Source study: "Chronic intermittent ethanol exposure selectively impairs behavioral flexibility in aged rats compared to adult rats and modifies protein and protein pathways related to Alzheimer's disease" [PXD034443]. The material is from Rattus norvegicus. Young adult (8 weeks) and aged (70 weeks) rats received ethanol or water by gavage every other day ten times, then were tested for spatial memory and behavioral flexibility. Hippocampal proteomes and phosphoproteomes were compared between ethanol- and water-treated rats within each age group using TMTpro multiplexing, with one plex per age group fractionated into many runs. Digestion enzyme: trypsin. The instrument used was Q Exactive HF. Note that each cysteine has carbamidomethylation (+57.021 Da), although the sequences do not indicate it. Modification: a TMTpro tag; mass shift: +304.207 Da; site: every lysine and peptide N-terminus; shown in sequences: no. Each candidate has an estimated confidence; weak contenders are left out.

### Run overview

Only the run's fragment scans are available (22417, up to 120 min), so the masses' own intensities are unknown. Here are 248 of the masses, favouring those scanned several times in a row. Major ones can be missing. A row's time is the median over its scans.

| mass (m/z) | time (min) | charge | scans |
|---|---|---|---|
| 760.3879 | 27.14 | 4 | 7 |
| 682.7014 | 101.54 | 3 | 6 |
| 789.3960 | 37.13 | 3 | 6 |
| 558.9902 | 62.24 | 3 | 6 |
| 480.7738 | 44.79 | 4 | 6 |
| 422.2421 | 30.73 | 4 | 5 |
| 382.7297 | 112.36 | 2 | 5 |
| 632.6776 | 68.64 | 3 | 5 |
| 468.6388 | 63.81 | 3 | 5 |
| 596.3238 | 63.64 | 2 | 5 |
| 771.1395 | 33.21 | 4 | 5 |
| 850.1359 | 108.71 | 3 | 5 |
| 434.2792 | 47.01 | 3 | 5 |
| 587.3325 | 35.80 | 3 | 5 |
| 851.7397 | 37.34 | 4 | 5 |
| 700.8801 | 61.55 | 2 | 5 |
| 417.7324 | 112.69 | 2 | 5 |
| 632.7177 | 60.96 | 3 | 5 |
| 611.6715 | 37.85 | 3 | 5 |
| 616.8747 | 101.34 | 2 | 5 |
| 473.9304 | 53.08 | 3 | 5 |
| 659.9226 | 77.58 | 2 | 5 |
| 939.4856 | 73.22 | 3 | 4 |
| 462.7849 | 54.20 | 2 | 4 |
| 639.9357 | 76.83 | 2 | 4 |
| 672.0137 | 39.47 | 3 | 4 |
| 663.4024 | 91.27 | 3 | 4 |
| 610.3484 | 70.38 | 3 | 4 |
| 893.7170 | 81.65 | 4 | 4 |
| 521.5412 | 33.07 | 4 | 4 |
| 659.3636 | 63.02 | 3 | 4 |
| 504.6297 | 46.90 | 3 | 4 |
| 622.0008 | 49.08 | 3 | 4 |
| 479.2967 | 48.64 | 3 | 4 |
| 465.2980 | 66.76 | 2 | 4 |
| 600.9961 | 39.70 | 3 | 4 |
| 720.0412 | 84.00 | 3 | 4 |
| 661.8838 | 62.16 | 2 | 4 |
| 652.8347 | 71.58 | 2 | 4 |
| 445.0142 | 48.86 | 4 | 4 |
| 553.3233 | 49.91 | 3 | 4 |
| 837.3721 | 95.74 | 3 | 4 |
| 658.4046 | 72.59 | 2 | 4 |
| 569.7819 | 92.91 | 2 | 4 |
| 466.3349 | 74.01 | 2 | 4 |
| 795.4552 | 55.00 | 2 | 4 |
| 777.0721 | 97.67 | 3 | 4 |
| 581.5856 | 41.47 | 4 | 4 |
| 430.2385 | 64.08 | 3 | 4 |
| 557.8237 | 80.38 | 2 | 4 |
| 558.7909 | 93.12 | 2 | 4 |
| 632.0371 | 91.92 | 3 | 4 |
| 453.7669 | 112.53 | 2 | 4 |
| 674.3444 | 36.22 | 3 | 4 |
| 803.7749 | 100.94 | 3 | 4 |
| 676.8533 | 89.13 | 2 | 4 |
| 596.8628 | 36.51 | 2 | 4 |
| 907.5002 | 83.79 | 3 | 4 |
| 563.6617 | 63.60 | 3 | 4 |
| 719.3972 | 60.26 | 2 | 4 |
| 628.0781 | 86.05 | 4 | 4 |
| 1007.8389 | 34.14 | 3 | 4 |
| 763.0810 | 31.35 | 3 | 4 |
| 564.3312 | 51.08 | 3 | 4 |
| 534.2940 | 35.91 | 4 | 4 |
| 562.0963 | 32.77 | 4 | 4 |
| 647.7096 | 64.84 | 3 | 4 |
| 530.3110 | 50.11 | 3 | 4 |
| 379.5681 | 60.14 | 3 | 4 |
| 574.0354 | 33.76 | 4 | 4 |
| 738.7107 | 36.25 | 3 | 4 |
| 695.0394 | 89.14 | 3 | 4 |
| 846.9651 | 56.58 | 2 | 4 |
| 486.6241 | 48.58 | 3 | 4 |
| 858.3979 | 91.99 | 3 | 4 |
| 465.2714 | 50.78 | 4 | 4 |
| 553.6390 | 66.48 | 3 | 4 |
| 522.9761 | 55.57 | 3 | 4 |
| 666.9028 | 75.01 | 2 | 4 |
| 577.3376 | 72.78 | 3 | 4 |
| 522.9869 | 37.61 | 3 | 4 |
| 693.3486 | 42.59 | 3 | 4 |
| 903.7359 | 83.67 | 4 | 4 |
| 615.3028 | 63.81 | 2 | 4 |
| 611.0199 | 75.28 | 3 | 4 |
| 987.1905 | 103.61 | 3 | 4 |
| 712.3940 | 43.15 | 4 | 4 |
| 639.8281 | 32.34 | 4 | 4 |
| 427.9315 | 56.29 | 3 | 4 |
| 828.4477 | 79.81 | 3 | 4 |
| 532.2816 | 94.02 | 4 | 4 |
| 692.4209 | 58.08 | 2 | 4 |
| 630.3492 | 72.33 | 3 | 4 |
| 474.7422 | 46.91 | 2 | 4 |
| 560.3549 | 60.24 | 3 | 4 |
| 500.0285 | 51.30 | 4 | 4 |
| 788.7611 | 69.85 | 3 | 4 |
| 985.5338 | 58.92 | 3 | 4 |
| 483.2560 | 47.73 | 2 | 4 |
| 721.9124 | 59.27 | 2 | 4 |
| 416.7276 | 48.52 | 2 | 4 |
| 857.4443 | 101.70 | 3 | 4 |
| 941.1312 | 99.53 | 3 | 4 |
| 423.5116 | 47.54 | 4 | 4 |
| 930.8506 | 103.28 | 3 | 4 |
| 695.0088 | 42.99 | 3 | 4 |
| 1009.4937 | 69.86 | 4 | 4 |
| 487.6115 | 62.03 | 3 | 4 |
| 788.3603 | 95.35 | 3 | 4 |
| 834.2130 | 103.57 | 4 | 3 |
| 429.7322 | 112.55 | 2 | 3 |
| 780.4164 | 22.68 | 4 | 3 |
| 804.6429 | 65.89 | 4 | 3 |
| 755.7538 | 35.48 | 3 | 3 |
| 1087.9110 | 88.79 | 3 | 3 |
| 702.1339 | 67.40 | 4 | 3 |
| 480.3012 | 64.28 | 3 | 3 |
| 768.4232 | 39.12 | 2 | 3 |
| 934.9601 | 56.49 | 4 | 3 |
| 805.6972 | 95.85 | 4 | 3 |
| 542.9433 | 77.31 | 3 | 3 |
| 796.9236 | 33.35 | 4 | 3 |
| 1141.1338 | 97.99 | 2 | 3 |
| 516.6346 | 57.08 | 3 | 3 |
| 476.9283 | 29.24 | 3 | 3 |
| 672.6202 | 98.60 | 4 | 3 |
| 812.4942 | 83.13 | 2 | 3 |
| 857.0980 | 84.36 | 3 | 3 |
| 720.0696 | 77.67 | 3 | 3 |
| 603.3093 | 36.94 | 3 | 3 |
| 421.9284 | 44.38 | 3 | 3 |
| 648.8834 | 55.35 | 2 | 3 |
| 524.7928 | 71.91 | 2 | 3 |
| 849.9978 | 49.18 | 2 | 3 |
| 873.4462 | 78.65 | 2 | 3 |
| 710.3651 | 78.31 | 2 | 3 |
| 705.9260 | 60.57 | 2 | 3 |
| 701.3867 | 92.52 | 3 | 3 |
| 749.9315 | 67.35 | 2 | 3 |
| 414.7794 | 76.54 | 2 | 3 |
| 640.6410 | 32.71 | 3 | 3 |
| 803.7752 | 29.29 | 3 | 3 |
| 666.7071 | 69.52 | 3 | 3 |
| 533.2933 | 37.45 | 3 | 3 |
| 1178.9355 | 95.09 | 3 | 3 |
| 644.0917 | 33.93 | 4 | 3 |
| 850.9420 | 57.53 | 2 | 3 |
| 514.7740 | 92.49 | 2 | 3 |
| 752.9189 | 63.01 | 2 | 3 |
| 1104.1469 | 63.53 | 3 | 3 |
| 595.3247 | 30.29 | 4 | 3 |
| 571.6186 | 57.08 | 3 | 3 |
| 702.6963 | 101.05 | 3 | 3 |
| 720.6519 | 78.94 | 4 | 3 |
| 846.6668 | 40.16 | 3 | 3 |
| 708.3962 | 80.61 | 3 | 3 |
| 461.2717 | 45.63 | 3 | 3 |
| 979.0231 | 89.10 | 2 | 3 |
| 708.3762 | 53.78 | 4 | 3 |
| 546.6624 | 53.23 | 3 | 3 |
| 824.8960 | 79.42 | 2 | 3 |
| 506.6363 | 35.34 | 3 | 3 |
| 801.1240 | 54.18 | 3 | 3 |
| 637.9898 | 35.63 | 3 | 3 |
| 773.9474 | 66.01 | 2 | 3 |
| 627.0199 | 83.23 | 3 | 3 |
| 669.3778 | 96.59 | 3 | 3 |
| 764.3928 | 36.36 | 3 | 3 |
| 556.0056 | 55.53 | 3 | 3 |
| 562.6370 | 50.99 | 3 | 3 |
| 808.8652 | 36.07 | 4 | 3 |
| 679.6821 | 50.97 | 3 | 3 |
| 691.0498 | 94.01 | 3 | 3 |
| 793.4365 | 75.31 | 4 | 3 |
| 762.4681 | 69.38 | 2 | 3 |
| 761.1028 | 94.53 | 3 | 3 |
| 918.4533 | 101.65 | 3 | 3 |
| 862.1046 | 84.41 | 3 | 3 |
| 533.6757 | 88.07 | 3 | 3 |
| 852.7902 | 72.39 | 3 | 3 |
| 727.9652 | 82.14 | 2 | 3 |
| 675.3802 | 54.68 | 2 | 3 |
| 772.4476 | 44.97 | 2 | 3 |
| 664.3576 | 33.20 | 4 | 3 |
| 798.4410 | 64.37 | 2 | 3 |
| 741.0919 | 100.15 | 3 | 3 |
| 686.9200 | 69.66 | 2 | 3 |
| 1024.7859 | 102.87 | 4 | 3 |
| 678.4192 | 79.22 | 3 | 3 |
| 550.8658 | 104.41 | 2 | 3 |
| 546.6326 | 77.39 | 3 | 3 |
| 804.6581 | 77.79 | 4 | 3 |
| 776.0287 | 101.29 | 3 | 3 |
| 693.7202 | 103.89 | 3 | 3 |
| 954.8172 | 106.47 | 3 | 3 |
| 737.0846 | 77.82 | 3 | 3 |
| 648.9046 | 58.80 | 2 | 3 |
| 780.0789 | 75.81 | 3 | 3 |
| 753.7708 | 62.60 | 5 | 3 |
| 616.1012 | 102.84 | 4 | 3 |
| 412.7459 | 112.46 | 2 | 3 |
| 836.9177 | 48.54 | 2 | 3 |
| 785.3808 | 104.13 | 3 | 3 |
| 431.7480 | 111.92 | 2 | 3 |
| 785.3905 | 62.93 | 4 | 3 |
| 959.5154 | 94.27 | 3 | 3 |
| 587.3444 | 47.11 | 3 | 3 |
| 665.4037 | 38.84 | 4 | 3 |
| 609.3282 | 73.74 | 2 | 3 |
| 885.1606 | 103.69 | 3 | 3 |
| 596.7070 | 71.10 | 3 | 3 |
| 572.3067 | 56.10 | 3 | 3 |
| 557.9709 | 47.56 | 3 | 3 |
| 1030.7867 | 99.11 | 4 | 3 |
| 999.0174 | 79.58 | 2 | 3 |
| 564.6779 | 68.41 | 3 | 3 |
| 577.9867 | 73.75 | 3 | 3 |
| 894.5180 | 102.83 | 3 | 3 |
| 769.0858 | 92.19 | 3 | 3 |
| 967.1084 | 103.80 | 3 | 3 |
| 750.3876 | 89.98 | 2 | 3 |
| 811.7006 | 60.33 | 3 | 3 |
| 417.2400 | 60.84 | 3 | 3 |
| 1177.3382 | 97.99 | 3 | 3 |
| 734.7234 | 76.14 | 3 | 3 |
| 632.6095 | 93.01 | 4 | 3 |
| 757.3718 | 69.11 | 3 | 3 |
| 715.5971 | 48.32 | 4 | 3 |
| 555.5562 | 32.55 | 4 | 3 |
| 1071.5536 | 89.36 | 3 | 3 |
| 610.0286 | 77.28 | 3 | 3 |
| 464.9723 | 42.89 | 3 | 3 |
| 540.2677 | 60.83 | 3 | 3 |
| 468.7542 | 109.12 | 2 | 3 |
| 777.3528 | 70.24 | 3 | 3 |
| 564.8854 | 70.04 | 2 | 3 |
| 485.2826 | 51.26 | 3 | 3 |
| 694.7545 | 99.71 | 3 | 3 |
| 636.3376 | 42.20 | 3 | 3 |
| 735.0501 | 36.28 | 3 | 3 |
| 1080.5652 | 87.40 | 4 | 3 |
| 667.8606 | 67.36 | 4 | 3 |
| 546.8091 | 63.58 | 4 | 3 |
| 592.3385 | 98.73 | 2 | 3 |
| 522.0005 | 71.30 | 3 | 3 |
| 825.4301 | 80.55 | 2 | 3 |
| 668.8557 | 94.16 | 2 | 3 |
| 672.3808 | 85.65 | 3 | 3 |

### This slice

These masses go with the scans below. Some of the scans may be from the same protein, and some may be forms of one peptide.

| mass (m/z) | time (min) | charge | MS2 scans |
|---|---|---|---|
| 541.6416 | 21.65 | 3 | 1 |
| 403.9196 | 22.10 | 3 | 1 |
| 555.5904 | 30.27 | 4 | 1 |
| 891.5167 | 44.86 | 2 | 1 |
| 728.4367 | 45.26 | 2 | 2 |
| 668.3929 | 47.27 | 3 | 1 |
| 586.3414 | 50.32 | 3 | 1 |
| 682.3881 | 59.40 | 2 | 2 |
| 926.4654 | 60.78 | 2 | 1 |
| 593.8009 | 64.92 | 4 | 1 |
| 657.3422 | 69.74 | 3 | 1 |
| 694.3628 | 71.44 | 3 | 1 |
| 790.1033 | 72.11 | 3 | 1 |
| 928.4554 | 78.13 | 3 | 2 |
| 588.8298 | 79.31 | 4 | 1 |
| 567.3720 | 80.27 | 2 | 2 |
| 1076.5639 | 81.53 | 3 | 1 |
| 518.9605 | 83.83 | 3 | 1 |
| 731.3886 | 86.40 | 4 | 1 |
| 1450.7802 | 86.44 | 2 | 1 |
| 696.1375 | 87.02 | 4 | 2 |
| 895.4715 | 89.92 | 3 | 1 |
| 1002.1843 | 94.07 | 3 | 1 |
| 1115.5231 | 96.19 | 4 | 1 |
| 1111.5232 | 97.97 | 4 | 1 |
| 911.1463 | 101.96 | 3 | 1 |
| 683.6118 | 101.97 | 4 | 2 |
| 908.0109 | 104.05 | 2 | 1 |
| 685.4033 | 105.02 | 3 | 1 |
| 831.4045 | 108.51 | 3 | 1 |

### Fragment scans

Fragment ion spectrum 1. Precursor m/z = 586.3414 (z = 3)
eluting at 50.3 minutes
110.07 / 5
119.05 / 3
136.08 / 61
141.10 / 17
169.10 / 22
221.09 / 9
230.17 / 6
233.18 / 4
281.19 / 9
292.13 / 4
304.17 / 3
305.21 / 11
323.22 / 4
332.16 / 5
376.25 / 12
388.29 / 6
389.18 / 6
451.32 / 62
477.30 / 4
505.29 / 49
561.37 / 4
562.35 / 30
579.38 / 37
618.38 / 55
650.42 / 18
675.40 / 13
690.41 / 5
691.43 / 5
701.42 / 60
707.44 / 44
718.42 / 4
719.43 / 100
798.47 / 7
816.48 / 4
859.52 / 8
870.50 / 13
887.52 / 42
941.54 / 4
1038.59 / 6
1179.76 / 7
Top candidate: AEITPAYGAQK
Probability: 99%
From: Growth hormone-inducible transmembrane protein (Ghitm, Q5XIA8)
Peak labels:
451.32 → y1
579.38 → y2
650.42 → y3
707.44 → y4
870.50 → y5
941.54 → y6
1038.59 → y7
376.25 → b1
505.29 → b2
618.38 → b3
719.43 → b4
816.48 → b5
887.52 → b6
561.37 → y2-H2O
562.35 → y2-NH3
690.41 → y4-NH3
701.42 → b4-H2O
798.47 → b5-H2O
477.30 → a2
691.43 → a4
859.52 → a6
141.10 → internal-PA-CO
169.10 → internal-PA
221.09 → internal-YG
292.13 → internal-AYG
332.16 → internal-PAY
389.18 → internal-PAYG
136.08 → Y immonium
305.21 → whole tag

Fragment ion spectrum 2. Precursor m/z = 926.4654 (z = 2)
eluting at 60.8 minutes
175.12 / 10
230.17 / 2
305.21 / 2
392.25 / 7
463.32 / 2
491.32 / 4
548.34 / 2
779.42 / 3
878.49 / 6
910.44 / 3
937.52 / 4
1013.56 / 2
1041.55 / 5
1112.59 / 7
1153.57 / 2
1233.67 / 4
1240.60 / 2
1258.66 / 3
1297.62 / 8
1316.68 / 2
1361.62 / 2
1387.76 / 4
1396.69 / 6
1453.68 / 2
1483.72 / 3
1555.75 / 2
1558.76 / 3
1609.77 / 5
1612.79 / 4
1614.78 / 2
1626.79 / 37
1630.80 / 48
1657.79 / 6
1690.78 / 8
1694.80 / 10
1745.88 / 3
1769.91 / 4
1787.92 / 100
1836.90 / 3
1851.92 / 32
Top candidate: SVGSGSVYAFGVM[Oxidation]DR
Probability: 90%
From: Proteasome subunit beta type-5 (Psmb5, P28075)
Peak labels:
175.12 → y1
1361.62 → y13
392.25 → b1
491.32 → b2
548.34 → b3
779.42 → b6
878.49 → b7
1041.55 → b8
1112.59 → b9
1316.68 → b11
910.44 → y8-CH4SO
1153.57 → y11-CH4SO
1240.60 → y12-CH4SO
1297.62 → y13-CH4SO
1396.69 → y14-CH4SO
463.32 → a2
1013.56 → a8
1851.92 → parent
305.21 → whole tag

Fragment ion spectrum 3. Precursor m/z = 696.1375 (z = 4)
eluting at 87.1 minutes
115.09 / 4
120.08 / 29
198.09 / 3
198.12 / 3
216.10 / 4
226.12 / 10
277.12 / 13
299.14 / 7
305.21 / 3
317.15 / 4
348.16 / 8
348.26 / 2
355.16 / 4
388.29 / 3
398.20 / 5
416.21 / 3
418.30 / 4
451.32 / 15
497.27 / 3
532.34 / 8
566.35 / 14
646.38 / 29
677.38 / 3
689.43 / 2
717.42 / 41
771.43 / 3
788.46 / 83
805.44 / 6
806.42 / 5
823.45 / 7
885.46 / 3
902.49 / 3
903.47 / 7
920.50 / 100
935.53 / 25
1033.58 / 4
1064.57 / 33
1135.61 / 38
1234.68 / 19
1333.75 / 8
Top candidate: INNAAFEAVVVTNTIPQEDK
Probability: 99%
From: Ribose-phosphate pyrophosphokinase 2 (Prps2, P09330)
Peak labels:
451.32 → y1
566.35 → y2
823.45 → y4
920.50 → y5
1033.58 → y6
418.30 → b1
532.34 → b2
646.38 → b3
717.42 → b4
788.46 → b5
935.53 → b6
1064.57 → b7
1135.61 → b8
1234.68 → b9
1333.75 → b10
677.38 → y3-H2O
805.44 → y4-H2O
806.42 → y4-NH3
902.49 → y5-H2O
903.47 → y5-NH3
771.43 → b5-NH3
689.43 → a4
198.09 → internal-TN-H2O
198.12 → internal-PQ-CO
216.10 → internal-TN
226.12 → internal-PQ
277.12 → internal-FE
299.14 → internal-TNT-H2O
317.15 → internal-TNT
348.16 → internal-AFE
355.16 → internal-PQE
416.21 → internal-VTNT
120.08 → F immonium
305.21 → whole tag

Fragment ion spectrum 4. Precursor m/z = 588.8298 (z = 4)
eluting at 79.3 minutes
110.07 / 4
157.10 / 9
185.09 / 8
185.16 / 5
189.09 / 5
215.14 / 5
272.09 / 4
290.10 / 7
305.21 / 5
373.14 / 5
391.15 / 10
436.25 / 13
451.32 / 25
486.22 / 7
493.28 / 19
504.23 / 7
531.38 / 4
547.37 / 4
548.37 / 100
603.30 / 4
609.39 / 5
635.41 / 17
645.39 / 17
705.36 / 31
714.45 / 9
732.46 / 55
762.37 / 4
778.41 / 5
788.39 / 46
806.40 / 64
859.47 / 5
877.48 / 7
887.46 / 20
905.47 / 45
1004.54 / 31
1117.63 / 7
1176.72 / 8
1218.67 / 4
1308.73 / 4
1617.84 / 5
Top candidate: MGPDTVVITSSDLPSPK
Probability: 99%
From: Pyridoxal kinase (Pdxk, O35331)
Peak labels:
451.32 → y1
548.37 → y2
635.41 → y3
732.46 → y4
436.25 → b1
493.28 → b2
705.36 → b4
806.40 → b5
905.47 → b6
1004.54 → b7
1117.63 → b8
1218.67 → b9
714.45 → y4-H2O
788.39 → b5-H2O
887.46 → b6-H2O
778.41 → a5
877.48 → a6
157.10 → internal-PS-CO
185.09 → internal-PS
189.09 → internal-TS
215.14 → internal-IT
272.09 → internal-SSD-H2O
290.10 → internal-SSD
391.15 → internal-TSSD
305.21 → whole tag

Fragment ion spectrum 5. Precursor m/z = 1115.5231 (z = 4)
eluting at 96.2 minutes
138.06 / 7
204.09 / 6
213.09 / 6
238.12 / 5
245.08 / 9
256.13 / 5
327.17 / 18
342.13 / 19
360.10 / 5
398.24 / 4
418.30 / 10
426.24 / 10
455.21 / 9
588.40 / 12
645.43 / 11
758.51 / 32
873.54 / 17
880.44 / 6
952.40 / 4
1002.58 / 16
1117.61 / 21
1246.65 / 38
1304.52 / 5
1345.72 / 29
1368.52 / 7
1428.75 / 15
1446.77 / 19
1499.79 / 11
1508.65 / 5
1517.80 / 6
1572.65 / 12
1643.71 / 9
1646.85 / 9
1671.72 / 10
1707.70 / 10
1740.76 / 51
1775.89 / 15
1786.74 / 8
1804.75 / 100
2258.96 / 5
Top candidate: LGLGIDEDEVTAEEPSAAVPDEIPPLEGDEDASRM[Oxidation]EEVD
Probability: 90%
From: Heat shock protein HSP 90-beta (Hsp90ab1, P34058)
Peak labels:
952.40 → y8
1368.52 → y12
1707.70 → y15
1804.75 → y16
2258.96 → y20
418.30 → b1
588.40 → b3
645.43 → b4
758.51 → b5
873.54 → b6
1002.58 → b7
1117.61 → b8
1246.65 → b9
1345.72 → b10
1446.77 → b11
1517.80 → b12
1646.85 → b13
1775.89 → b14
1304.52 → y12-CH4SO
1643.71 → y15-CH4SO
1740.76 → y16-CH4SO
1786.74 → y16-H2O
1428.75 → b11-H2O
1499.79 → b12-H2O
213.09 → internal-PD
238.12 → internal-PSA-H2O
245.08 → internal-DE
256.13 → internal-PSA
327.17 → internal-PSAA
342.13 → internal-PDE
360.10 → internal-DED
426.24 → internal-PSAAV
455.21 → internal-PDEI

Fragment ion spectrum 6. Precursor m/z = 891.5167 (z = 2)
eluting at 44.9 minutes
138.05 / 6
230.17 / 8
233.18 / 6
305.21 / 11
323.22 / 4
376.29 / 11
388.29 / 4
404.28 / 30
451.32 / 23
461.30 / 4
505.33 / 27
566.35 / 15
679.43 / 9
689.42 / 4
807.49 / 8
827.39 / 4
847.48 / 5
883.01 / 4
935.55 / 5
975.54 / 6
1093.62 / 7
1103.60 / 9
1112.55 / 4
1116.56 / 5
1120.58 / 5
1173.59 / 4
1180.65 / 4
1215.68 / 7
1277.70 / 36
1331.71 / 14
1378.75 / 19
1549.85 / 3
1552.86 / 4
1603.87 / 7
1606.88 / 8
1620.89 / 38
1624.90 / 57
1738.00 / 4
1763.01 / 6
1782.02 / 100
Top candidate: VTPSGTQQIDK
Probability: 99%
From: SCY1-like protein 2 (Scyl2, A0A0G2JVC2)
Peak labels:
451.32 → y1
566.35 → y2
679.43 → y3
807.49 → y4
935.55 → y5
1093.62 → y7
1180.65 → y8
1277.70 → y9
1378.75 → y10
404.28 → b1
505.33 → b2
689.42 → b4
847.48 → b6
975.54 → b7
1103.60 → b8
1331.71 → b10
376.29 → a1
883.01 → parent-NH3^2
1782.02 → parent
305.21 → whole tag

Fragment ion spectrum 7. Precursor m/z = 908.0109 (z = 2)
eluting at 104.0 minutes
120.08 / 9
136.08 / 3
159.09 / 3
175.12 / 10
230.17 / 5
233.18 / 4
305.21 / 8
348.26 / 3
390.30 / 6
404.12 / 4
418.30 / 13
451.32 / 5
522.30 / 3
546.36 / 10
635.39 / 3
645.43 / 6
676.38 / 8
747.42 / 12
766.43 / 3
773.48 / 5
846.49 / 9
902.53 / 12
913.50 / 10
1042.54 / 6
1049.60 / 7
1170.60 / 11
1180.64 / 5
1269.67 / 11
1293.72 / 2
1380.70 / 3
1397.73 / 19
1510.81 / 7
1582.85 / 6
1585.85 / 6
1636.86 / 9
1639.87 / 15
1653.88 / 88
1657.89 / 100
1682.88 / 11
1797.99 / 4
Top candidate: LQVQEFMLSFLR
Probability: 99%
From: 1-phosphatidylinositol 4,5-bisphosphate phosphodiesterase gamma-1 (Plcg1, P10686)
Peak labels:
175.12 → y1
522.30 → y4
635.39 → y5
766.43 → y6
913.50 → y7
1042.54 → y8
1170.60 → y9
1269.67 → y10
1397.73 → y11
418.30 → b1
546.36 → b2
645.43 → b3
773.48 → b4
902.53 → b5
1049.60 → b6
1180.64 → b7
1293.72 → b8
1380.70 → y11-NH3
390.30 → a1
120.08 → F immonium
305.21 → whole tag

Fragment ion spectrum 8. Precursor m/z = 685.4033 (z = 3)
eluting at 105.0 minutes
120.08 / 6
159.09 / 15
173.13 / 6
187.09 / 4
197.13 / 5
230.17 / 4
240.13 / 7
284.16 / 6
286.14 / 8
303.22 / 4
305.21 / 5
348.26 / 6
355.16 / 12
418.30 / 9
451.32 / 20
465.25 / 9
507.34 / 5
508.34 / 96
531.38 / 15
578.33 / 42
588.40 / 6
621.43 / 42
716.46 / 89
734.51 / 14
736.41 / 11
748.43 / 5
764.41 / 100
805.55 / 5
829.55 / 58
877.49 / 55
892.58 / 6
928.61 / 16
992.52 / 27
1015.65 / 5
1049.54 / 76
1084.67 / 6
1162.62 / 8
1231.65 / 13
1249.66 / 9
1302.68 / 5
Top candidate: CIWIDGLSALLGK
Probability: 99%
From: Engulfment and cell motility 2 (Elmo2, A0A8I6G6K9)
Peak labels:
451.32 → y1
508.34 → y2
621.43 → y3
734.51 → y4
805.55 → y5
892.58 → y6
465.25 → b1
578.33 → b2
764.41 → b3
877.49 → b4
992.52 → b5
1049.54 → b6
1162.62 → b7
1249.66 → b8
1231.65 → b8-H2O
1302.68 → b9-H2O
736.41 → a3
286.14 → internal-IDG
159.09 → W immonium
305.21 → whole tag

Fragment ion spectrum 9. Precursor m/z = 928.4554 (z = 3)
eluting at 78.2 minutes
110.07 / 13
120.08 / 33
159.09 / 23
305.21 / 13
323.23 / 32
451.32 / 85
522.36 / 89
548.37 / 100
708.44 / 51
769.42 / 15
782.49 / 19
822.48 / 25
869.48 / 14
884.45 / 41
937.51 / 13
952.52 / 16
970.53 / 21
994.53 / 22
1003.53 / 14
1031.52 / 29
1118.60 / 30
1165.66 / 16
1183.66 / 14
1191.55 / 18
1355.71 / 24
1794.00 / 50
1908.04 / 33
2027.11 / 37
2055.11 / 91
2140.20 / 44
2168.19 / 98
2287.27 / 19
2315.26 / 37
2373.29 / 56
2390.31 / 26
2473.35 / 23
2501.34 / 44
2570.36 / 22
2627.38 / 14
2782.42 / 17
Top candidate: IM[Oxidation]GFDFCVSSSNPSEQEPK
Probability: 90%
From: SCY1-like protein 2 (Scyl2, A0A0G2JVC2)
Peak labels:
451.32 → y1
548.37 → y2
1118.60 → y7
769.42 → b4
884.45 → b5
1031.52 → b6
1191.55 → b7
1003.53 → y6-H2O
120.08 → F immonium
305.21 → whole tag

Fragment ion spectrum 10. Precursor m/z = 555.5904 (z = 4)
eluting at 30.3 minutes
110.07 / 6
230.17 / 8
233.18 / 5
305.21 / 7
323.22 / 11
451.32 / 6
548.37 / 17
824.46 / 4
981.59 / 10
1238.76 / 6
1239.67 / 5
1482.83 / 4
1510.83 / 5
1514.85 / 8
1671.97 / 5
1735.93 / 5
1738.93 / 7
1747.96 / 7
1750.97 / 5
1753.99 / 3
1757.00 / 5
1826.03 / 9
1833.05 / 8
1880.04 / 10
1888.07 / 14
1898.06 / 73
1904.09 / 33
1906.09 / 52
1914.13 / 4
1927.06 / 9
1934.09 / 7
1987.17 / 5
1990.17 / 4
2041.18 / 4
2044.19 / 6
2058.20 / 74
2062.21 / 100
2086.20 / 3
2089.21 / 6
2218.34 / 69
Top candidate: KEDEEKPK
Probability: 90%
From: Heat shock protein HSP 90-beta (Hsp90ab1, P34058)
Peak labels:
451.32 → y1
548.37 → y2
1238.76 → y5
1482.83 → y7
981.59 → b3
1239.67 → b5
1671.97 → b6
305.21 → whole tag

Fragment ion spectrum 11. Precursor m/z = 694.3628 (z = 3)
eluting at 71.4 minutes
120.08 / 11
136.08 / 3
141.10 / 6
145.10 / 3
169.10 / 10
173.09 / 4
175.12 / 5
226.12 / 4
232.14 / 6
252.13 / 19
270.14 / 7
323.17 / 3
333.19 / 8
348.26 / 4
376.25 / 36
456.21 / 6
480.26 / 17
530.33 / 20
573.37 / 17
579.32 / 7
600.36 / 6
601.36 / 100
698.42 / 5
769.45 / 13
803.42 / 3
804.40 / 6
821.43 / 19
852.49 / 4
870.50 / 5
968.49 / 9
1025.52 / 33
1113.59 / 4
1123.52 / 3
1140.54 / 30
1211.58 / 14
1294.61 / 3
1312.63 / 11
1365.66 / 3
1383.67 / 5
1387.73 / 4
Top candidate: APGAPATADGFQNVFTGR
Probability: 99%
From: Formin 2 (Fmn2, A0A8I6AUE2)
Peak labels:
175.12 → y1
232.14 → y2
333.19 → y3
480.26 → y4
579.32 → y5
821.43 → y7
968.49 → y8
1025.52 → y9
1140.54 → y10
1211.58 → y11
1312.63 → y12
1383.67 → y13
376.25 → b1
530.33 → b3
601.36 → b4
698.42 → b5
769.45 → b6
870.50 → b7
1113.59 → b10
803.42 → y7-H2O
804.40 → y7-NH3
1123.52 → y10-NH3
1294.61 → y12-H2O
1365.66 → y13-H2O
852.49 → b7-H2O
348.26 → a1
573.37 → a4
141.10 → internal-AP-CO
145.10 → internal-AT-CO
169.10 → internal-AP
173.09 → internal-AT
226.12 → internal-PGA
252.13 → internal-PAT-H2O
270.14 → internal-PAT
323.17 → internal-PGAP
456.21 → internal-PATAD
120.08 → F immonium

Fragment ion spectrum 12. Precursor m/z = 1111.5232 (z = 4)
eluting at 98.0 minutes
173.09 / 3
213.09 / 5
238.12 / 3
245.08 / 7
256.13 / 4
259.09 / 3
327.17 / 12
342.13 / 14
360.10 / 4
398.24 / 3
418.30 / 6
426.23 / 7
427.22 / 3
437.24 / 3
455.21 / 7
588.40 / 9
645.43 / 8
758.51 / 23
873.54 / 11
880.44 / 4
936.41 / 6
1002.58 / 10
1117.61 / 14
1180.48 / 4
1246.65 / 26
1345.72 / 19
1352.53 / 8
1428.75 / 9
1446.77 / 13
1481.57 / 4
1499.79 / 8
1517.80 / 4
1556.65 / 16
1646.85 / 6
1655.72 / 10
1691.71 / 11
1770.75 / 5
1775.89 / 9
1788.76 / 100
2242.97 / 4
Compared with scan 5, the neutral mass is about 16.00 Da lighter. The peaks in common include that scan's b7, b8, b9, b10, b11, b12, b13 and b14. Moved by the same mass: scan 5's y8 to 936.41, y12 to 1352.53, y15 to 1691.71, y16 to 1788.76, y20 to 2242.97.
Top candidate: LGLGIDEDEVTAEEPSAAVPDEIPPLEGDEDASRMEEVD
Probability: 98%
From: Heat shock protein HSP 90-beta (Hsp90ab1, P34058)
Peak labels:
936.41 → y8
1180.48 → y10
1352.53 → y12
1481.57 → y13
1691.71 → y15
1788.76 → y16
2242.97 → y20
418.30 → b1
588.40 → b3
645.43 → b4
758.51 → b5
873.54 → b6
1002.58 → b7
1117.61 → b8
1246.65 → b9
1345.72 → b10
1446.77 → b11
1517.80 → b12
1646.85 → b13
1775.89 → b14
1770.75 → y16-H2O
1428.75 → b11-H2O
1499.79 → b12-H2O
173.09 → internal-TA
213.09 → internal-PD
238.12 → internal-PSA-H2O
245.08 → internal-DE
256.13 → internal-PSA
259.09 → internal-EE
327.17 → internal-PSAA
342.13 → internal-PDE
360.10 → internal-DED
426.23 → internal-PSAAV
437.24 → internal-EIPP
455.21 → internal-PDEI

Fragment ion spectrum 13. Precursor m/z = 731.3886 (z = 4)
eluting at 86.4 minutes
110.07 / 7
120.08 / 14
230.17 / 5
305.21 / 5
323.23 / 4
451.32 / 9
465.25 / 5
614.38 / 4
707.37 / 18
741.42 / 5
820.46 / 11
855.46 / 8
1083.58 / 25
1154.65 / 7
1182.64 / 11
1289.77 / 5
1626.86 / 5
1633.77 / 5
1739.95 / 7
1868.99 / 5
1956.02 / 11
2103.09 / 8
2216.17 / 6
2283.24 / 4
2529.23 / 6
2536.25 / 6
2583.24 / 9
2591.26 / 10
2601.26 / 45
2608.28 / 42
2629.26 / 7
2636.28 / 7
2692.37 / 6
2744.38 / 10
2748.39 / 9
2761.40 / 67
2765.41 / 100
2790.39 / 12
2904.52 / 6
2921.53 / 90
Top candidate: CLELFSELAEDKENYK plus a sodium ion in place of a proton (+21.982 Da), site not determined
Probability: 90%
From: Heat shock protein HSP 90-beta (Hsp90ab1, P34058)
Peak labels:
451.32 → y1
614.38 → y2
1289.77 → y5
1626.86 → y8
1739.95 → y9
1868.99 → y10
1956.02 → y11
2103.09 → y12
2216.17 → y13
465.25 → b1
707.37 → b3
820.46 → b4
1633.77 → b11
120.08 → F immonium
305.21 → whole tag

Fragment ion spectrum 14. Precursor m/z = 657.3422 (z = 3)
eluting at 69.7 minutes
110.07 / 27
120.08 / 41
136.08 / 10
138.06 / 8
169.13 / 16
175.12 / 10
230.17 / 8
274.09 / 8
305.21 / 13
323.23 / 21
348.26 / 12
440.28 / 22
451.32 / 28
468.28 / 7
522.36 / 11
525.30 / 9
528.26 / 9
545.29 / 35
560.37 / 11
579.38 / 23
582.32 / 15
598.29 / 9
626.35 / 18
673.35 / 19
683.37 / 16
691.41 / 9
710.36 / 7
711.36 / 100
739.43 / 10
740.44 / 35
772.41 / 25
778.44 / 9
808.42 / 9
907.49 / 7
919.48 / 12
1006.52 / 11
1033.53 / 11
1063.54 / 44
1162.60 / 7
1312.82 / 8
Top candidate: YGGEPVGSFVQPCLR
Probability: 99%
From: Glycogen debranching enzyme (Agl, A6HVA9)
Peak labels:
175.12 → y1
545.29 → y4
673.35 → y5
772.41 → y6
919.48 → y7
1006.52 → y8
1063.54 → y9
1162.60 → y10
468.28 → b1
525.30 → b2
582.32 → b3
711.36 → b4
808.42 → b5
907.49 → b6
528.26 → y4-NH3
1033.53 → b8-H2O
440.28 → a1
683.37 → a4
120.08 → F immonium
136.08 → Y immonium
305.21 → whole tag

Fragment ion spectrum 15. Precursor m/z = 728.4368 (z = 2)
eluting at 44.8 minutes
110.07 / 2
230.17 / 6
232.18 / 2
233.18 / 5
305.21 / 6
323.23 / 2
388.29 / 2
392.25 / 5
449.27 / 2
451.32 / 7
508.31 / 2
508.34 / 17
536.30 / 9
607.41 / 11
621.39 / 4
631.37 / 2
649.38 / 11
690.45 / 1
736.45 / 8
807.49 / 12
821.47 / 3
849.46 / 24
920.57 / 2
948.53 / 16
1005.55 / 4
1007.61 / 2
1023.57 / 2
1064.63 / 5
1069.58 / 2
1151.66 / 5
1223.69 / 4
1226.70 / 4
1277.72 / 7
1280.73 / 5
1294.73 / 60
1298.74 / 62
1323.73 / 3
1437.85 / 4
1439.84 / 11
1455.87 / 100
Top candidate: SGSIAEVGK
Probability: 99%
From: Glycogen debranching enzyme (Agl, A6HVA9)
Peak labels:
451.32 → y1
508.34 → y2
607.41 → y3
736.45 → y4
807.49 → y5
920.57 → y6
1007.61 → y7
1064.63 → y8
392.25 → b1
449.27 → b2
536.30 → b3
649.38 → b4
849.46 → b6
948.53 → b7
1005.55 → b8
631.37 → b4-H2O
508.31 → a3
621.39 → a4
821.47 → a6
1455.87 → parent
305.21 → whole tag

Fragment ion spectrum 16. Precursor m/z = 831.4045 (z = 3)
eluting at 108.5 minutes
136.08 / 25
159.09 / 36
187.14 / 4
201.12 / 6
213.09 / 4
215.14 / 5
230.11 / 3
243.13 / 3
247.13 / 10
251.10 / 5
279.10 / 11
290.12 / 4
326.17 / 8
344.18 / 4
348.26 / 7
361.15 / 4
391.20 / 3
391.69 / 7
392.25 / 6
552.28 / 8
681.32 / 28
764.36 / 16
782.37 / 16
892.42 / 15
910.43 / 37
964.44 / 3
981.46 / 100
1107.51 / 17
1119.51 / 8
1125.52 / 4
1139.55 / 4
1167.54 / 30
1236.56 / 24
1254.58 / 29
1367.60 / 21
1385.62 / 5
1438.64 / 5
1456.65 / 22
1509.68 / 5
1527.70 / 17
Top candidate: SCETQAWSMAAVLETLYDL
Probability: 99%
From: Glycogen debranching enzyme (Agl, A6HVA9)
Peak labels:
247.13 → y2
392.25 → b1
552.28 → b2
681.32 → b3
782.37 → b4
910.43 → b5
981.46 → b6
1167.54 → b7
1254.58 → b8
1385.62 → b9
1456.65 → b10
1527.70 → b11
764.36 → b4-H2O
892.42 → b5-H2O
964.44 → b6-NH3
1236.56 → b8-H2O
1367.60 → b9-H2O
1438.64 → b10-H2O
1509.68 → b11-H2O
1139.55 → a7
187.14 → internal-TL-CO
215.14 → internal-TL
230.11 → internal-TQ
243.13 → internal-LE
251.10 → internal-YD-CO
279.10 → internal-YD
290.12 → internal-SMA
326.17 → internal-LET-H2O
344.18 → internal-LET
361.15 → internal-SMAA
136.08 → Y immonium
159.09 → W immonium

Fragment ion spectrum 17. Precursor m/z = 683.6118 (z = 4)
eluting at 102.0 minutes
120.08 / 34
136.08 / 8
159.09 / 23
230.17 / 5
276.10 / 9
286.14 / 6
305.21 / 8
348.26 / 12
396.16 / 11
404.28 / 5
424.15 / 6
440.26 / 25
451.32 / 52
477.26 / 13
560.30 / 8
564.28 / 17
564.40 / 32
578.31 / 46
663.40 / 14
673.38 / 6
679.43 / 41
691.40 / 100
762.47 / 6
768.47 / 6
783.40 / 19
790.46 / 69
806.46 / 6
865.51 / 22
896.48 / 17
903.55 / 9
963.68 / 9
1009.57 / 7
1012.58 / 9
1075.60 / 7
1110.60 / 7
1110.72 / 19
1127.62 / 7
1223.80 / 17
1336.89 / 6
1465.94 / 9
Top candidate: GDTLVLGDMDGNLNFWDLK
Probability: 99%
From: WD repeat domain 11 (Wdr11, A0A8I6ACB1)
Peak labels:
451.32 → y1
564.40 → y2
679.43 → y3
865.51 → y4
1012.58 → y5
477.26 → b2
578.31 → b3
691.40 → b4
790.46 → b5
903.55 → b6
1075.60 → b8
560.30 → b3-H2O
673.38 → b4-H2O
663.40 → a4
762.47 → a5
286.14 → internal-LGD
120.08 → F immonium
159.09 → W immonium
305.21 → whole tag

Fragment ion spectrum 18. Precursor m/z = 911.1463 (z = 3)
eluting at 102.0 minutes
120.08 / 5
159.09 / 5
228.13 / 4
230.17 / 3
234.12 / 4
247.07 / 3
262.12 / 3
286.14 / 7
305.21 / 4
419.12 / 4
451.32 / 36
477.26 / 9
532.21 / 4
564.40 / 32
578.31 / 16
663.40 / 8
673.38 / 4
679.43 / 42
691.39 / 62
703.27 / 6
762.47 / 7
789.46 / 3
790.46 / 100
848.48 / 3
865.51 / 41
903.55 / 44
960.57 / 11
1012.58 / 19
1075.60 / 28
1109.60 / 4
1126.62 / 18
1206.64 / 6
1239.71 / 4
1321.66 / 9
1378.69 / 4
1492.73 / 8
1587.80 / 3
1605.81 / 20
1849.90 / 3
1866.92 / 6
Same neutral mass as scan 17, in a different charge state and at about the same time. Shared peaks include scan 17's b5, b6, b8, y1, y2, y3, y4 and y5.
Top candidate: GDTLVLGDMDGNLNFWDLK
Probability: 99%
From: WD repeat domain 11 (Wdr11, A0A8I6ACB1)
Peak labels:
451.32 → y1
564.40 → y2
679.43 → y3
865.51 → y4
1012.58 → y5
1126.62 → y6
1239.71 → y7
477.26 → b2
578.31 → b3
691.39 → b4
790.46 → b5
903.55 → b6
960.57 → b7
1075.60 → b8
1206.64 → b9
1321.66 → b10
1378.69 → b11
1492.73 → b12
1605.81 → b13
1866.92 → b15
848.48 → y4-NH3
1109.60 → y6-NH3
673.38 → b4-H2O
1587.80 → b13-H2O
1849.90 → b15-NH3
663.40 → a4
762.47 → a5
228.13 → internal-NL
234.12 → internal-NF-CO
247.07 → internal-DM
262.12 → internal-NF
286.14 → internal-LGD
419.12 → internal-GDMD
120.08 → F immonium
159.09 → W immonium
305.21 → whole tag

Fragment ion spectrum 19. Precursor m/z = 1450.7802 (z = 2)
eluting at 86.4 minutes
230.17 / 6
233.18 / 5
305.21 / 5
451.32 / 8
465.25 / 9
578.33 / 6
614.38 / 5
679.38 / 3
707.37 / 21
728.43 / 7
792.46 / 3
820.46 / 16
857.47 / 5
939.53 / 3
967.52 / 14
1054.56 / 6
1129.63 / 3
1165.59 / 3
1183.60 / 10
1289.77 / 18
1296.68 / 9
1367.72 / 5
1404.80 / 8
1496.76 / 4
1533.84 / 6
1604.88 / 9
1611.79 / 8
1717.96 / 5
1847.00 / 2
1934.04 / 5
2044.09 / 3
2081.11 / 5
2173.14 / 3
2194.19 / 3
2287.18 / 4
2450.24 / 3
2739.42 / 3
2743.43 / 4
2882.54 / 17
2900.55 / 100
Relative to scan 13, this peptide measures about 21.98 Da lighter. Recurring here: that scan's b1, b3, b4, y1, y2 and y5. Moved by the same mass: that scan's b11 to 1611.79, y8 to 1604.88, y9 to 1717.96, y10 to 1847.00, y11 to 1934.04.
Top candidate: CLELFSELAEDKENYK
Probability: 99%
From: Heat shock protein HSP 90-beta (Hsp90ab1, P34058)
Peak labels:
451.32 → y1
614.38 → y2
728.43 → y3
857.47 → y4
1289.77 → y5
1404.80 → y6
1533.84 → y7
1604.88 → y8
1717.96 → y9
1847.00 → y10
1934.04 → y11
2081.11 → y12
2194.19 → y13
465.25 → b1
578.33 → b2
707.37 → b3
820.46 → b4
967.52 → b5
1054.56 → b6
1183.60 → b7
1296.68 → b8
1367.72 → b9
1496.76 → b10
1611.79 → b11
2044.09 → b12
2173.14 → b13
2287.18 → b14
2450.24 → b15
1165.59 → b7-H2O
679.38 → a3
792.46 → a4
939.53 → a5
2900.55 → parent
305.21 → whole tag

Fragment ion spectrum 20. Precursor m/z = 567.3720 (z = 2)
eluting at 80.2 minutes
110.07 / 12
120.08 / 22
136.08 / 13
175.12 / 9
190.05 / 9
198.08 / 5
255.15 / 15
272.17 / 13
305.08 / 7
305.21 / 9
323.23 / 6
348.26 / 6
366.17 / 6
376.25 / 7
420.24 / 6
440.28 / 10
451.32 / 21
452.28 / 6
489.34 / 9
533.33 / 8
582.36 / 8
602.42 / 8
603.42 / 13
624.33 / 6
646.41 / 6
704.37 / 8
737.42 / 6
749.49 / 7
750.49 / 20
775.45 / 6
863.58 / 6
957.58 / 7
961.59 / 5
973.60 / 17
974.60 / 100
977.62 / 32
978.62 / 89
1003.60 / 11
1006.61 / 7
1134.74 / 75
Top candidate: ALLFIPR
Probability: 95%
From: Heat shock protein HSP 90-beta (Hsp90ab1, P34058)
Peak labels:
175.12 → y1
272.17 → y2
376.25 → b1
489.34 → b2
602.42 → b3
749.49 → b4
255.15 → y2-NH3
348.26 → a1
120.08 → F immonium
305.21 → whole tag

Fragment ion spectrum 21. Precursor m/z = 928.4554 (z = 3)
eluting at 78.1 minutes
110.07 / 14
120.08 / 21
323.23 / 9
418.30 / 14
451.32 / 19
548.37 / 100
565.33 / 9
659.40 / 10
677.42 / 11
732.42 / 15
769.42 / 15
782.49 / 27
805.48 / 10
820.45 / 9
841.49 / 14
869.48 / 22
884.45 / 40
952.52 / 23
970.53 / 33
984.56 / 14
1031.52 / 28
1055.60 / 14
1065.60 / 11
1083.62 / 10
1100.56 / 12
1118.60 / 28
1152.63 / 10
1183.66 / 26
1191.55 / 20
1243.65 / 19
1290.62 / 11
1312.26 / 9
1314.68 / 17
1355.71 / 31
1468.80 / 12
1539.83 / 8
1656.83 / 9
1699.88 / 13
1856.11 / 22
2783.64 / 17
Same precursor as scan 9 and at about the same time. Shared peaks include scan 9's b4, b5, b6, b7, y1, y2 and y7.
Top candidate: IM[Oxidation]GFDFCVSSSNPSEQEPK
Probability: 99%
From: SCY1-like protein 2 (Scyl2, A0A0G2JVC2)
Peak labels:
451.32 → y1
548.37 → y2
677.42 → y3
805.48 → y4
1118.60 → y7
418.30 → b1
565.33 → b2
769.42 → b4
884.45 → b5
1031.52 → b6
1191.55 → b7
1290.62 → b8
659.40 → y3-H2O
820.45 → b5-CH4SO
120.08 → F immonium

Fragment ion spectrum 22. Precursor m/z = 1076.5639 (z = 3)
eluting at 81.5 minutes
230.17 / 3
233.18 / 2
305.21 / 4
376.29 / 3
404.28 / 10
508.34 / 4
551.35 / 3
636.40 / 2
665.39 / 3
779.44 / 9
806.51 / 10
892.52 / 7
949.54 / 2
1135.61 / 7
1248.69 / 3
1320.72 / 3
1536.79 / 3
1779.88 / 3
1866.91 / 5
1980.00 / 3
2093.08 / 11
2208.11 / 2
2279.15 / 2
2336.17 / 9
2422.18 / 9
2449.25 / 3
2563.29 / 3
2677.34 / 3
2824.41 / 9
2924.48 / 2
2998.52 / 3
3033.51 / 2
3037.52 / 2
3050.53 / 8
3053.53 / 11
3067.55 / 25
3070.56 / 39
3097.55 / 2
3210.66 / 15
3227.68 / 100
Top candidate: VFNNIGADLLSGGESENREDGLQGK
Probability: 99%
From: SCY1-like protein 2 (Scyl2, A0A0G2JVC2)
Peak labels:
508.34 → y2
636.40 → y3
806.51 → y5
1320.72 → y9
1536.79 → y11
1779.88 → y14
1866.91 → y15
1980.00 → y16
2093.08 → y17
2208.11 → y18
2279.15 → y19
2336.17 → y20
2449.25 → y21
2563.29 → y22
2677.34 → y23
2824.41 → y24
404.28 → b1
551.35 → b2
665.39 → b3
779.44 → b4
892.52 → b5
949.54 → b6
1135.61 → b8
1248.69 → b9
2422.18 → b20
376.29 → a1
3227.68 → parent
305.21 → whole tag

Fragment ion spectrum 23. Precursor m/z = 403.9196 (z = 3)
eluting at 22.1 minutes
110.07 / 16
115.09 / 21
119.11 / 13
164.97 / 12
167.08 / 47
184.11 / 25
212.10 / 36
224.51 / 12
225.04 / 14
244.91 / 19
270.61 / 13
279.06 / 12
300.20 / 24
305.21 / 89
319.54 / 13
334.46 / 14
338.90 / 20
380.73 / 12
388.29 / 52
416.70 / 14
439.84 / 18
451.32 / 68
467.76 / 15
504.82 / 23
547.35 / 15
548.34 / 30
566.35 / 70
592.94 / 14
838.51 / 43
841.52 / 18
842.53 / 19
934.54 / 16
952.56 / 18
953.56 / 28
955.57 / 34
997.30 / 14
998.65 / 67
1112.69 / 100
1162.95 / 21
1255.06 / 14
Top candidate: no reliable match

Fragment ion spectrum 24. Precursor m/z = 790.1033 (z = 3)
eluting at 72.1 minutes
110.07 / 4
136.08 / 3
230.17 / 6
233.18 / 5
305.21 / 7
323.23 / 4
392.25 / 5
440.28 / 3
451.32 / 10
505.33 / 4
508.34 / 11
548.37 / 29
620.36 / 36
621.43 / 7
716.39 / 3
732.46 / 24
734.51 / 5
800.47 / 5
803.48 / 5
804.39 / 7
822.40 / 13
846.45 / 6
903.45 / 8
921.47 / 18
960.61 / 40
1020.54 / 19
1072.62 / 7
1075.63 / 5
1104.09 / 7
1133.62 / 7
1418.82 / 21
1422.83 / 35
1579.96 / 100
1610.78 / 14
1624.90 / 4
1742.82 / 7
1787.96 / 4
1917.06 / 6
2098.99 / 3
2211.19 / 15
Compared with scan 4, this peptide measures about 16.00 Da heavier. Shared peaks include that scan's y1, y2 and y4. Moved by the same mass: that scan's b5 to 822.40, b6 to 921.47, b7 to 1020.54, b8 to 1133.62.
Top candidate: M[Oxidation]GPDTVVITSSDLPSPK
Probability: 99%
From: Pyridoxal kinase (Pdxk, O35331)
Peak labels:
451.32 → y1
548.37 → y2
732.46 → y4
1917.06 → y16
822.40 → b5
921.47 → b6
1020.54 → b7
1133.62 → b8
804.39 → b5-H2O
903.45 → b6-H2O
305.21 → whole tag

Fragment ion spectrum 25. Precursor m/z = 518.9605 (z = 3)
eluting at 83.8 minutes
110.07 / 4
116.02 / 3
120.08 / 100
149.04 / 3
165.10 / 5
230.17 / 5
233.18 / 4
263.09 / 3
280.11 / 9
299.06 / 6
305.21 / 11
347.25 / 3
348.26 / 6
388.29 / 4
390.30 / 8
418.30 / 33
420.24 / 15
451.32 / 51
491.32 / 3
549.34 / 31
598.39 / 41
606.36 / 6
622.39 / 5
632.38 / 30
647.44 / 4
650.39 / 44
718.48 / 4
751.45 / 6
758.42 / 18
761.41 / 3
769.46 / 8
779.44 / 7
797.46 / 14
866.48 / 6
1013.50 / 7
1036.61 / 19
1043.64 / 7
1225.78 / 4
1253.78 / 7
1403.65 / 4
Top candidate: IMTFCFK
Probability: 99%
From: Neurofibromin (Nf1, P97526)
Peak labels:
451.32 → y1
598.39 → y2
758.42 → y3
418.30 → b1
549.34 → b2
650.39 → b3
797.46 → b4
632.38 → b3-H2O
779.44 → b4-H2O
390.30 → a1
622.39 → a3
769.46 → a4
120.08 → F immonium
305.21 → whole tag

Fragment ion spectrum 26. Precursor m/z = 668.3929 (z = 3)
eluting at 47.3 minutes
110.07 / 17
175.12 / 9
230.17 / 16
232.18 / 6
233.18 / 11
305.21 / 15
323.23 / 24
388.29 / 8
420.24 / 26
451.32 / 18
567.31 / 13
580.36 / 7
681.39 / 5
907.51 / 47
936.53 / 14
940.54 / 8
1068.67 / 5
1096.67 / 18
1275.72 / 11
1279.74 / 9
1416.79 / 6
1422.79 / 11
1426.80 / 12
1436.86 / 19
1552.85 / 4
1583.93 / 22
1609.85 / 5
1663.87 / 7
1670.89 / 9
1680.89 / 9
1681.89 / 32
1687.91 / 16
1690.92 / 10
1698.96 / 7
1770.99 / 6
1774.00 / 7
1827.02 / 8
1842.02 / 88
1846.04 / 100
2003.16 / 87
Top candidate: DFPKPTEEK
Probability: 99%
From: ubiquitinyl hydrolase 1 (Usp38, D3Z8K5)
Peak labels:
451.32 → y1
580.36 → y2
907.51 → y5
1436.86 → y7
1583.93 → y8
420.24 → b1
567.31 → b2
1096.67 → b4
1552.85 → b8
1068.67 → a4
2003.16 → parent
305.21 → whole tag

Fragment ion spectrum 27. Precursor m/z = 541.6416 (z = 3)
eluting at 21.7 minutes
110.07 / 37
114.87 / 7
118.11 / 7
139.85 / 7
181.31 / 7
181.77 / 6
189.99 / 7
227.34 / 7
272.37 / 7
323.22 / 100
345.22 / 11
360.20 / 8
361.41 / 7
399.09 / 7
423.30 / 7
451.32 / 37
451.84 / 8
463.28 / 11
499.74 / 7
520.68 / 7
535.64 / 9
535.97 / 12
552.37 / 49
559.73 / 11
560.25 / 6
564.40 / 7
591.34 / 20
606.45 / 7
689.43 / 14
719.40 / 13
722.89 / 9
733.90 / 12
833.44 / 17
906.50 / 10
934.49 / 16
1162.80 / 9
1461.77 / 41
Top candidate: TGQQNTHTK
Probability: 99%
From: Neurofibromin (Nf1, P97526)
Peak labels:
451.32 → y1
552.37 → y2
689.43 → y3
345.22 → y3^2
463.28 → b2
591.34 → b3
719.40 → b4
833.44 → b5
934.49 → b6
906.50 → a6
535.64 → parent-H2O^3
535.97 → parent-NH3^3
110.07 → H immonium

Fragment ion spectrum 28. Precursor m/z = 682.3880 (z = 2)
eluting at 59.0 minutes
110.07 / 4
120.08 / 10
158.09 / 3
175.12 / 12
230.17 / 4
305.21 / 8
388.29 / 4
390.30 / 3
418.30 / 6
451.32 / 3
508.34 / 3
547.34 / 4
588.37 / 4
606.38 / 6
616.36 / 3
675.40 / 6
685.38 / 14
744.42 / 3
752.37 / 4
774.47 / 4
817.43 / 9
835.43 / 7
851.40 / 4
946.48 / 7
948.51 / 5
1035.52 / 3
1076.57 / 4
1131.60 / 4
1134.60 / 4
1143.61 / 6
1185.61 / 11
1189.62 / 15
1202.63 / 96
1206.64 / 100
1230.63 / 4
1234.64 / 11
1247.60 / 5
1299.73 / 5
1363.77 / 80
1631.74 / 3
Top candidate: LEQCLQLR
Probability: 90%
From: Kalirin (Kalrn, P97924) (or a close relative)
Peak labels:
175.12 → y1
817.43 → y6
946.48 → y7
418.30 → b1
547.34 → b2
675.40 → b3
835.43 → b4
948.51 → b5
1076.57 → b6
158.09 → y1-NH3
390.30 → a1
1363.77 → parent
305.21 → whole tag

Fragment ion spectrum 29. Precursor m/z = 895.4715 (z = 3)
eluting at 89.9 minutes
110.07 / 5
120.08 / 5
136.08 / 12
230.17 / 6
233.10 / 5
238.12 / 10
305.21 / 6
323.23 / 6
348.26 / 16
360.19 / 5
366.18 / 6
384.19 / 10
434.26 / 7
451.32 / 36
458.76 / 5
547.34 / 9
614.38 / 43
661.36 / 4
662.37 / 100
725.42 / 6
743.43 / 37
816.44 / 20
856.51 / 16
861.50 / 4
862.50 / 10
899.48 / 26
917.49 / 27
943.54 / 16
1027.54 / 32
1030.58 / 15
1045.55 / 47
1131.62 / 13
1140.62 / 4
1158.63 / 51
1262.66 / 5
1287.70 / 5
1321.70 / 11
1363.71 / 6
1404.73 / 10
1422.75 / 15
Top candidate: EIDPGTQLYTMTSSLEYK
Probability: 99%
From: CD166 antigen (Alcam, O35112)
Peak labels:
451.32 → y1
614.38 → y2
743.43 → y3
856.51 → y4
943.54 → y5
1030.58 → y6
1131.62 → y7
1262.66 → y8
1363.71 → y9
434.26 → b1
547.34 → b2
662.37 → b3
816.44 → b5
917.49 → b6
1045.55 → b7
1158.63 → b8
1321.70 → b9
1422.75 → b10
725.42 → y3-H2O
899.48 → b6-H2O
1027.54 → b7-H2O
1140.62 → b8-H2O
1404.73 → b10-H2O
233.10 → internal-TM
384.19 → internal-PGTQ
136.08 → Y immonium
305.21 → whole tag

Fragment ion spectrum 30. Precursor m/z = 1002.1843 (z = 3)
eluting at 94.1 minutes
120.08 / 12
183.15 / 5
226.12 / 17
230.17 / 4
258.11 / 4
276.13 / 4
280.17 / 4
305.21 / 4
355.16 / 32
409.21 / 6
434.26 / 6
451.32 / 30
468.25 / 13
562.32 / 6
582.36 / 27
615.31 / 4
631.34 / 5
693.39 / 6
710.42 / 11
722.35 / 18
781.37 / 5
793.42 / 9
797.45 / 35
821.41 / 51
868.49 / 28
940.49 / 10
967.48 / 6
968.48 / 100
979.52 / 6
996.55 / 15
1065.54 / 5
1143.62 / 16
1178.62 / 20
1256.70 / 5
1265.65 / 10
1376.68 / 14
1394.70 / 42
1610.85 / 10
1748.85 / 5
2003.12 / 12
Top candidate: EQCVFPLSEPQELFQASQMK
Probability: 99%
From: Formin 2 (Fmn2, A0A8I6AUE2)
Peak labels:
451.32 → y1
582.36 → y2
710.42 → y3
797.45 → y4
868.49 → y5
996.55 → y6
1143.62 → y7
1256.70 → y8
1610.85 → y11
434.26 → b1
562.32 → b2
722.35 → b3
821.41 → b4
968.48 → b5
1065.54 → b6
1178.62 → b7
1265.65 → b8
1394.70 → b9
1748.85 → b12
693.39 → y3-NH3
979.52 → y6-NH3
1376.68 → b9-H2O
793.42 → a4
940.49 → a5
226.12 → internal-PQ
258.11 → internal-QE
276.13 → internal-FQ
355.16 → internal-EPQ
468.25 → internal-PQEL
615.31 → internal-PQELF
120.08 → F immonium
305.21 → whole tag

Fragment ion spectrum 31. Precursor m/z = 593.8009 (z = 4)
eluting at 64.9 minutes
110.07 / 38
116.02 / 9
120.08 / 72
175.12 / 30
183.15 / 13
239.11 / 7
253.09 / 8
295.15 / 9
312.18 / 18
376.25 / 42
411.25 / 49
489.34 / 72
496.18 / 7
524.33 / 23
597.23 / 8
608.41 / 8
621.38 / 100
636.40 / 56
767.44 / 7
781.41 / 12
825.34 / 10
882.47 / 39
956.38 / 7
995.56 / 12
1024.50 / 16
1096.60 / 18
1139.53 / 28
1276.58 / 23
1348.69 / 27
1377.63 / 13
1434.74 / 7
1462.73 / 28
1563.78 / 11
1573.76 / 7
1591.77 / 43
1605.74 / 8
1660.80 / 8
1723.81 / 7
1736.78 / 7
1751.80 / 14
Top candidate: ALFMDITHDNECPIVHR
Probability: 99%
From: Glycogen debranching enzyme (Agl, A6HVA9)
Peak labels:
175.12 → y1
312.18 → y2
411.25 → y3
524.33 → y4
621.38 → y5
781.41 → y6
1024.50 → y8
1139.53 → y9
1276.58 → y10
1377.63 → y11
1605.74 → y13
1736.78 → y14
376.25 → b1
489.34 → b2
636.40 → b3
767.44 → b4
882.47 → b5
995.56 → b6
1096.60 → b7
1348.69 → b9
1462.73 → b10
1591.77 → b11
1751.80 → b12
295.15 → y2-NH3
1573.76 → b11-H2O
608.41 → a3
1434.74 → a10
1563.78 → a11
1723.81 → a12
239.11 → internal-TH
253.09 → internal-HD
496.18 → internal-HDNE
110.07 → H immonium
120.08 → F immonium

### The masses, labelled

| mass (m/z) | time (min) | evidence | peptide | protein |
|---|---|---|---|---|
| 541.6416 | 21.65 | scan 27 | TGQQNTHTK | Nf1 |
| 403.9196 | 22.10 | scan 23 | unlabelled | - |
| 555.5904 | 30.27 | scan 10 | KEDEEKPK | Hsp90ab1 |
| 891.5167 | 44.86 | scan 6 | VTPSGTQQIDK | Scyl2 |
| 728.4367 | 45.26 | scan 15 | SGSIAEVGK | Agl |
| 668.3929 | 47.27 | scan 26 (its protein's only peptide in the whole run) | DFPKPTEEK | Usp38 (rests on one peptide) |
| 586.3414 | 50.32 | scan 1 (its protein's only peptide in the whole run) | AEITPAYGAQK | Ghitm (rests on one peptide) |
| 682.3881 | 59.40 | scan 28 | LEQCLQLR | Kalrn (or a close relative) |
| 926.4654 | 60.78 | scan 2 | SVGSGSVYAFGVM[Oxidation]DR | Psmb5 |
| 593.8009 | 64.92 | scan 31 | ALFMDITHDNECPIVHR | Agl |
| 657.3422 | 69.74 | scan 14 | YGGEPVGSFVQPCLR | Agl |
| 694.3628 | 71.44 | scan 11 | APGAPATADGFQNVFTGR | Fmn2 |
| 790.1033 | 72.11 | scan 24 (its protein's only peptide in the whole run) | M[Oxidation]GPDTVVITSSDLPSPK | Pdxk (rests on one peptide) |
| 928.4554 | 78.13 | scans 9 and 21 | IM[Oxidation]GFDFCVSSSNPSEQEPK | Scyl2 |
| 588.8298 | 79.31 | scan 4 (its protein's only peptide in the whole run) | MGPDTVVITSSDLPSPK | Pdxk (rests on one peptide) |
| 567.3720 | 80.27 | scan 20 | ALLFIPR | Hsp90ab1 |
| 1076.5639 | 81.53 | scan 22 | VFNNIGADLLSGGESENREDGLQGK | Scyl2 |
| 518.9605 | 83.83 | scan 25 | IMTFCFK | Nf1 |
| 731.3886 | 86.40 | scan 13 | CLELFSELAEDKENYK with a sodium ion in place of a proton (+21.982 Da) (unlocalised) | Hsp90ab1 |
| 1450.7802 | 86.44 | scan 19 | CLELFSELAEDKENYK | Hsp90ab1 |
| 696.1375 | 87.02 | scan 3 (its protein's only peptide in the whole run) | INNAAFEAVVVTNTIPQEDK | Prps2 (rests on one peptide) |
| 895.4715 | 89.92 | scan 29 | EIDPGTQLYTMTSSLEYK | Alcam |
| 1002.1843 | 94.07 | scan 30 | EQCVFPLSEPQELFQASQMK | Fmn2 |
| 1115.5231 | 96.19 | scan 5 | LGLGIDEDEVTAEEPSAAVPDEIPPLEGDEDASRM[Oxidation]EEVD | Hsp90ab1 |
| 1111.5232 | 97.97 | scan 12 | LGLGIDEDEVTAEEPSAAVPDEIPPLEGDEDASRMEEVD | Hsp90ab1 |
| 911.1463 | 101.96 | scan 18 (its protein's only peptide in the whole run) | GDTLVLGDMDGNLNFWDLK | Wdr11 (rests on one peptide) |
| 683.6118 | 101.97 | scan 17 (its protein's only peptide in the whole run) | GDTLVLGDMDGNLNFWDLK | Wdr11 (rests on one peptide) |
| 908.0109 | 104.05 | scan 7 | LQVQEFMLSFLR | Plcg1 |
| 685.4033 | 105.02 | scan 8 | CIWIDGLSALLGK | Elmo2 |
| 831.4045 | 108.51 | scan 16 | SCETQAWSMAAVLETLYDL | Agl |

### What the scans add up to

- Scans 5, 10, 12, 13, 19 and 20: 4 peptides of Heat shock protein HSP 90-beta (Hsp90ab1, P34058). These scans cover residues 242-249, 331-337, 412-427 and 686-724 of its 724 residues.
- Scans 6, 9, 21 and 22: 3 peptides of SCY1-like protein 2 (Scyl2, A0A0G2JVC2). These scans cover residues 194-212 and 641-676 of its 934 residues.
- Scans 11 and 30: 2 peptides of Formin 2 (Fmn2, A0A8I6AUE2). These scans cover residues 507-524 and 1423-1442 of its 1592 residues.
- Scans 14, 15, 16 and 31: 4 peptides of Glycogen debranching enzyme (Agl, A6HVA9). These scans cover residues 596-610, 619-635, 978-986 and 1514-1532 of its 1532 residues.
- Scans 25 and 27: 2 peptides of Neurofibromin (Nf1, P97526). These scans cover residues 25-33 and 1286-1292 of its 2820 residues.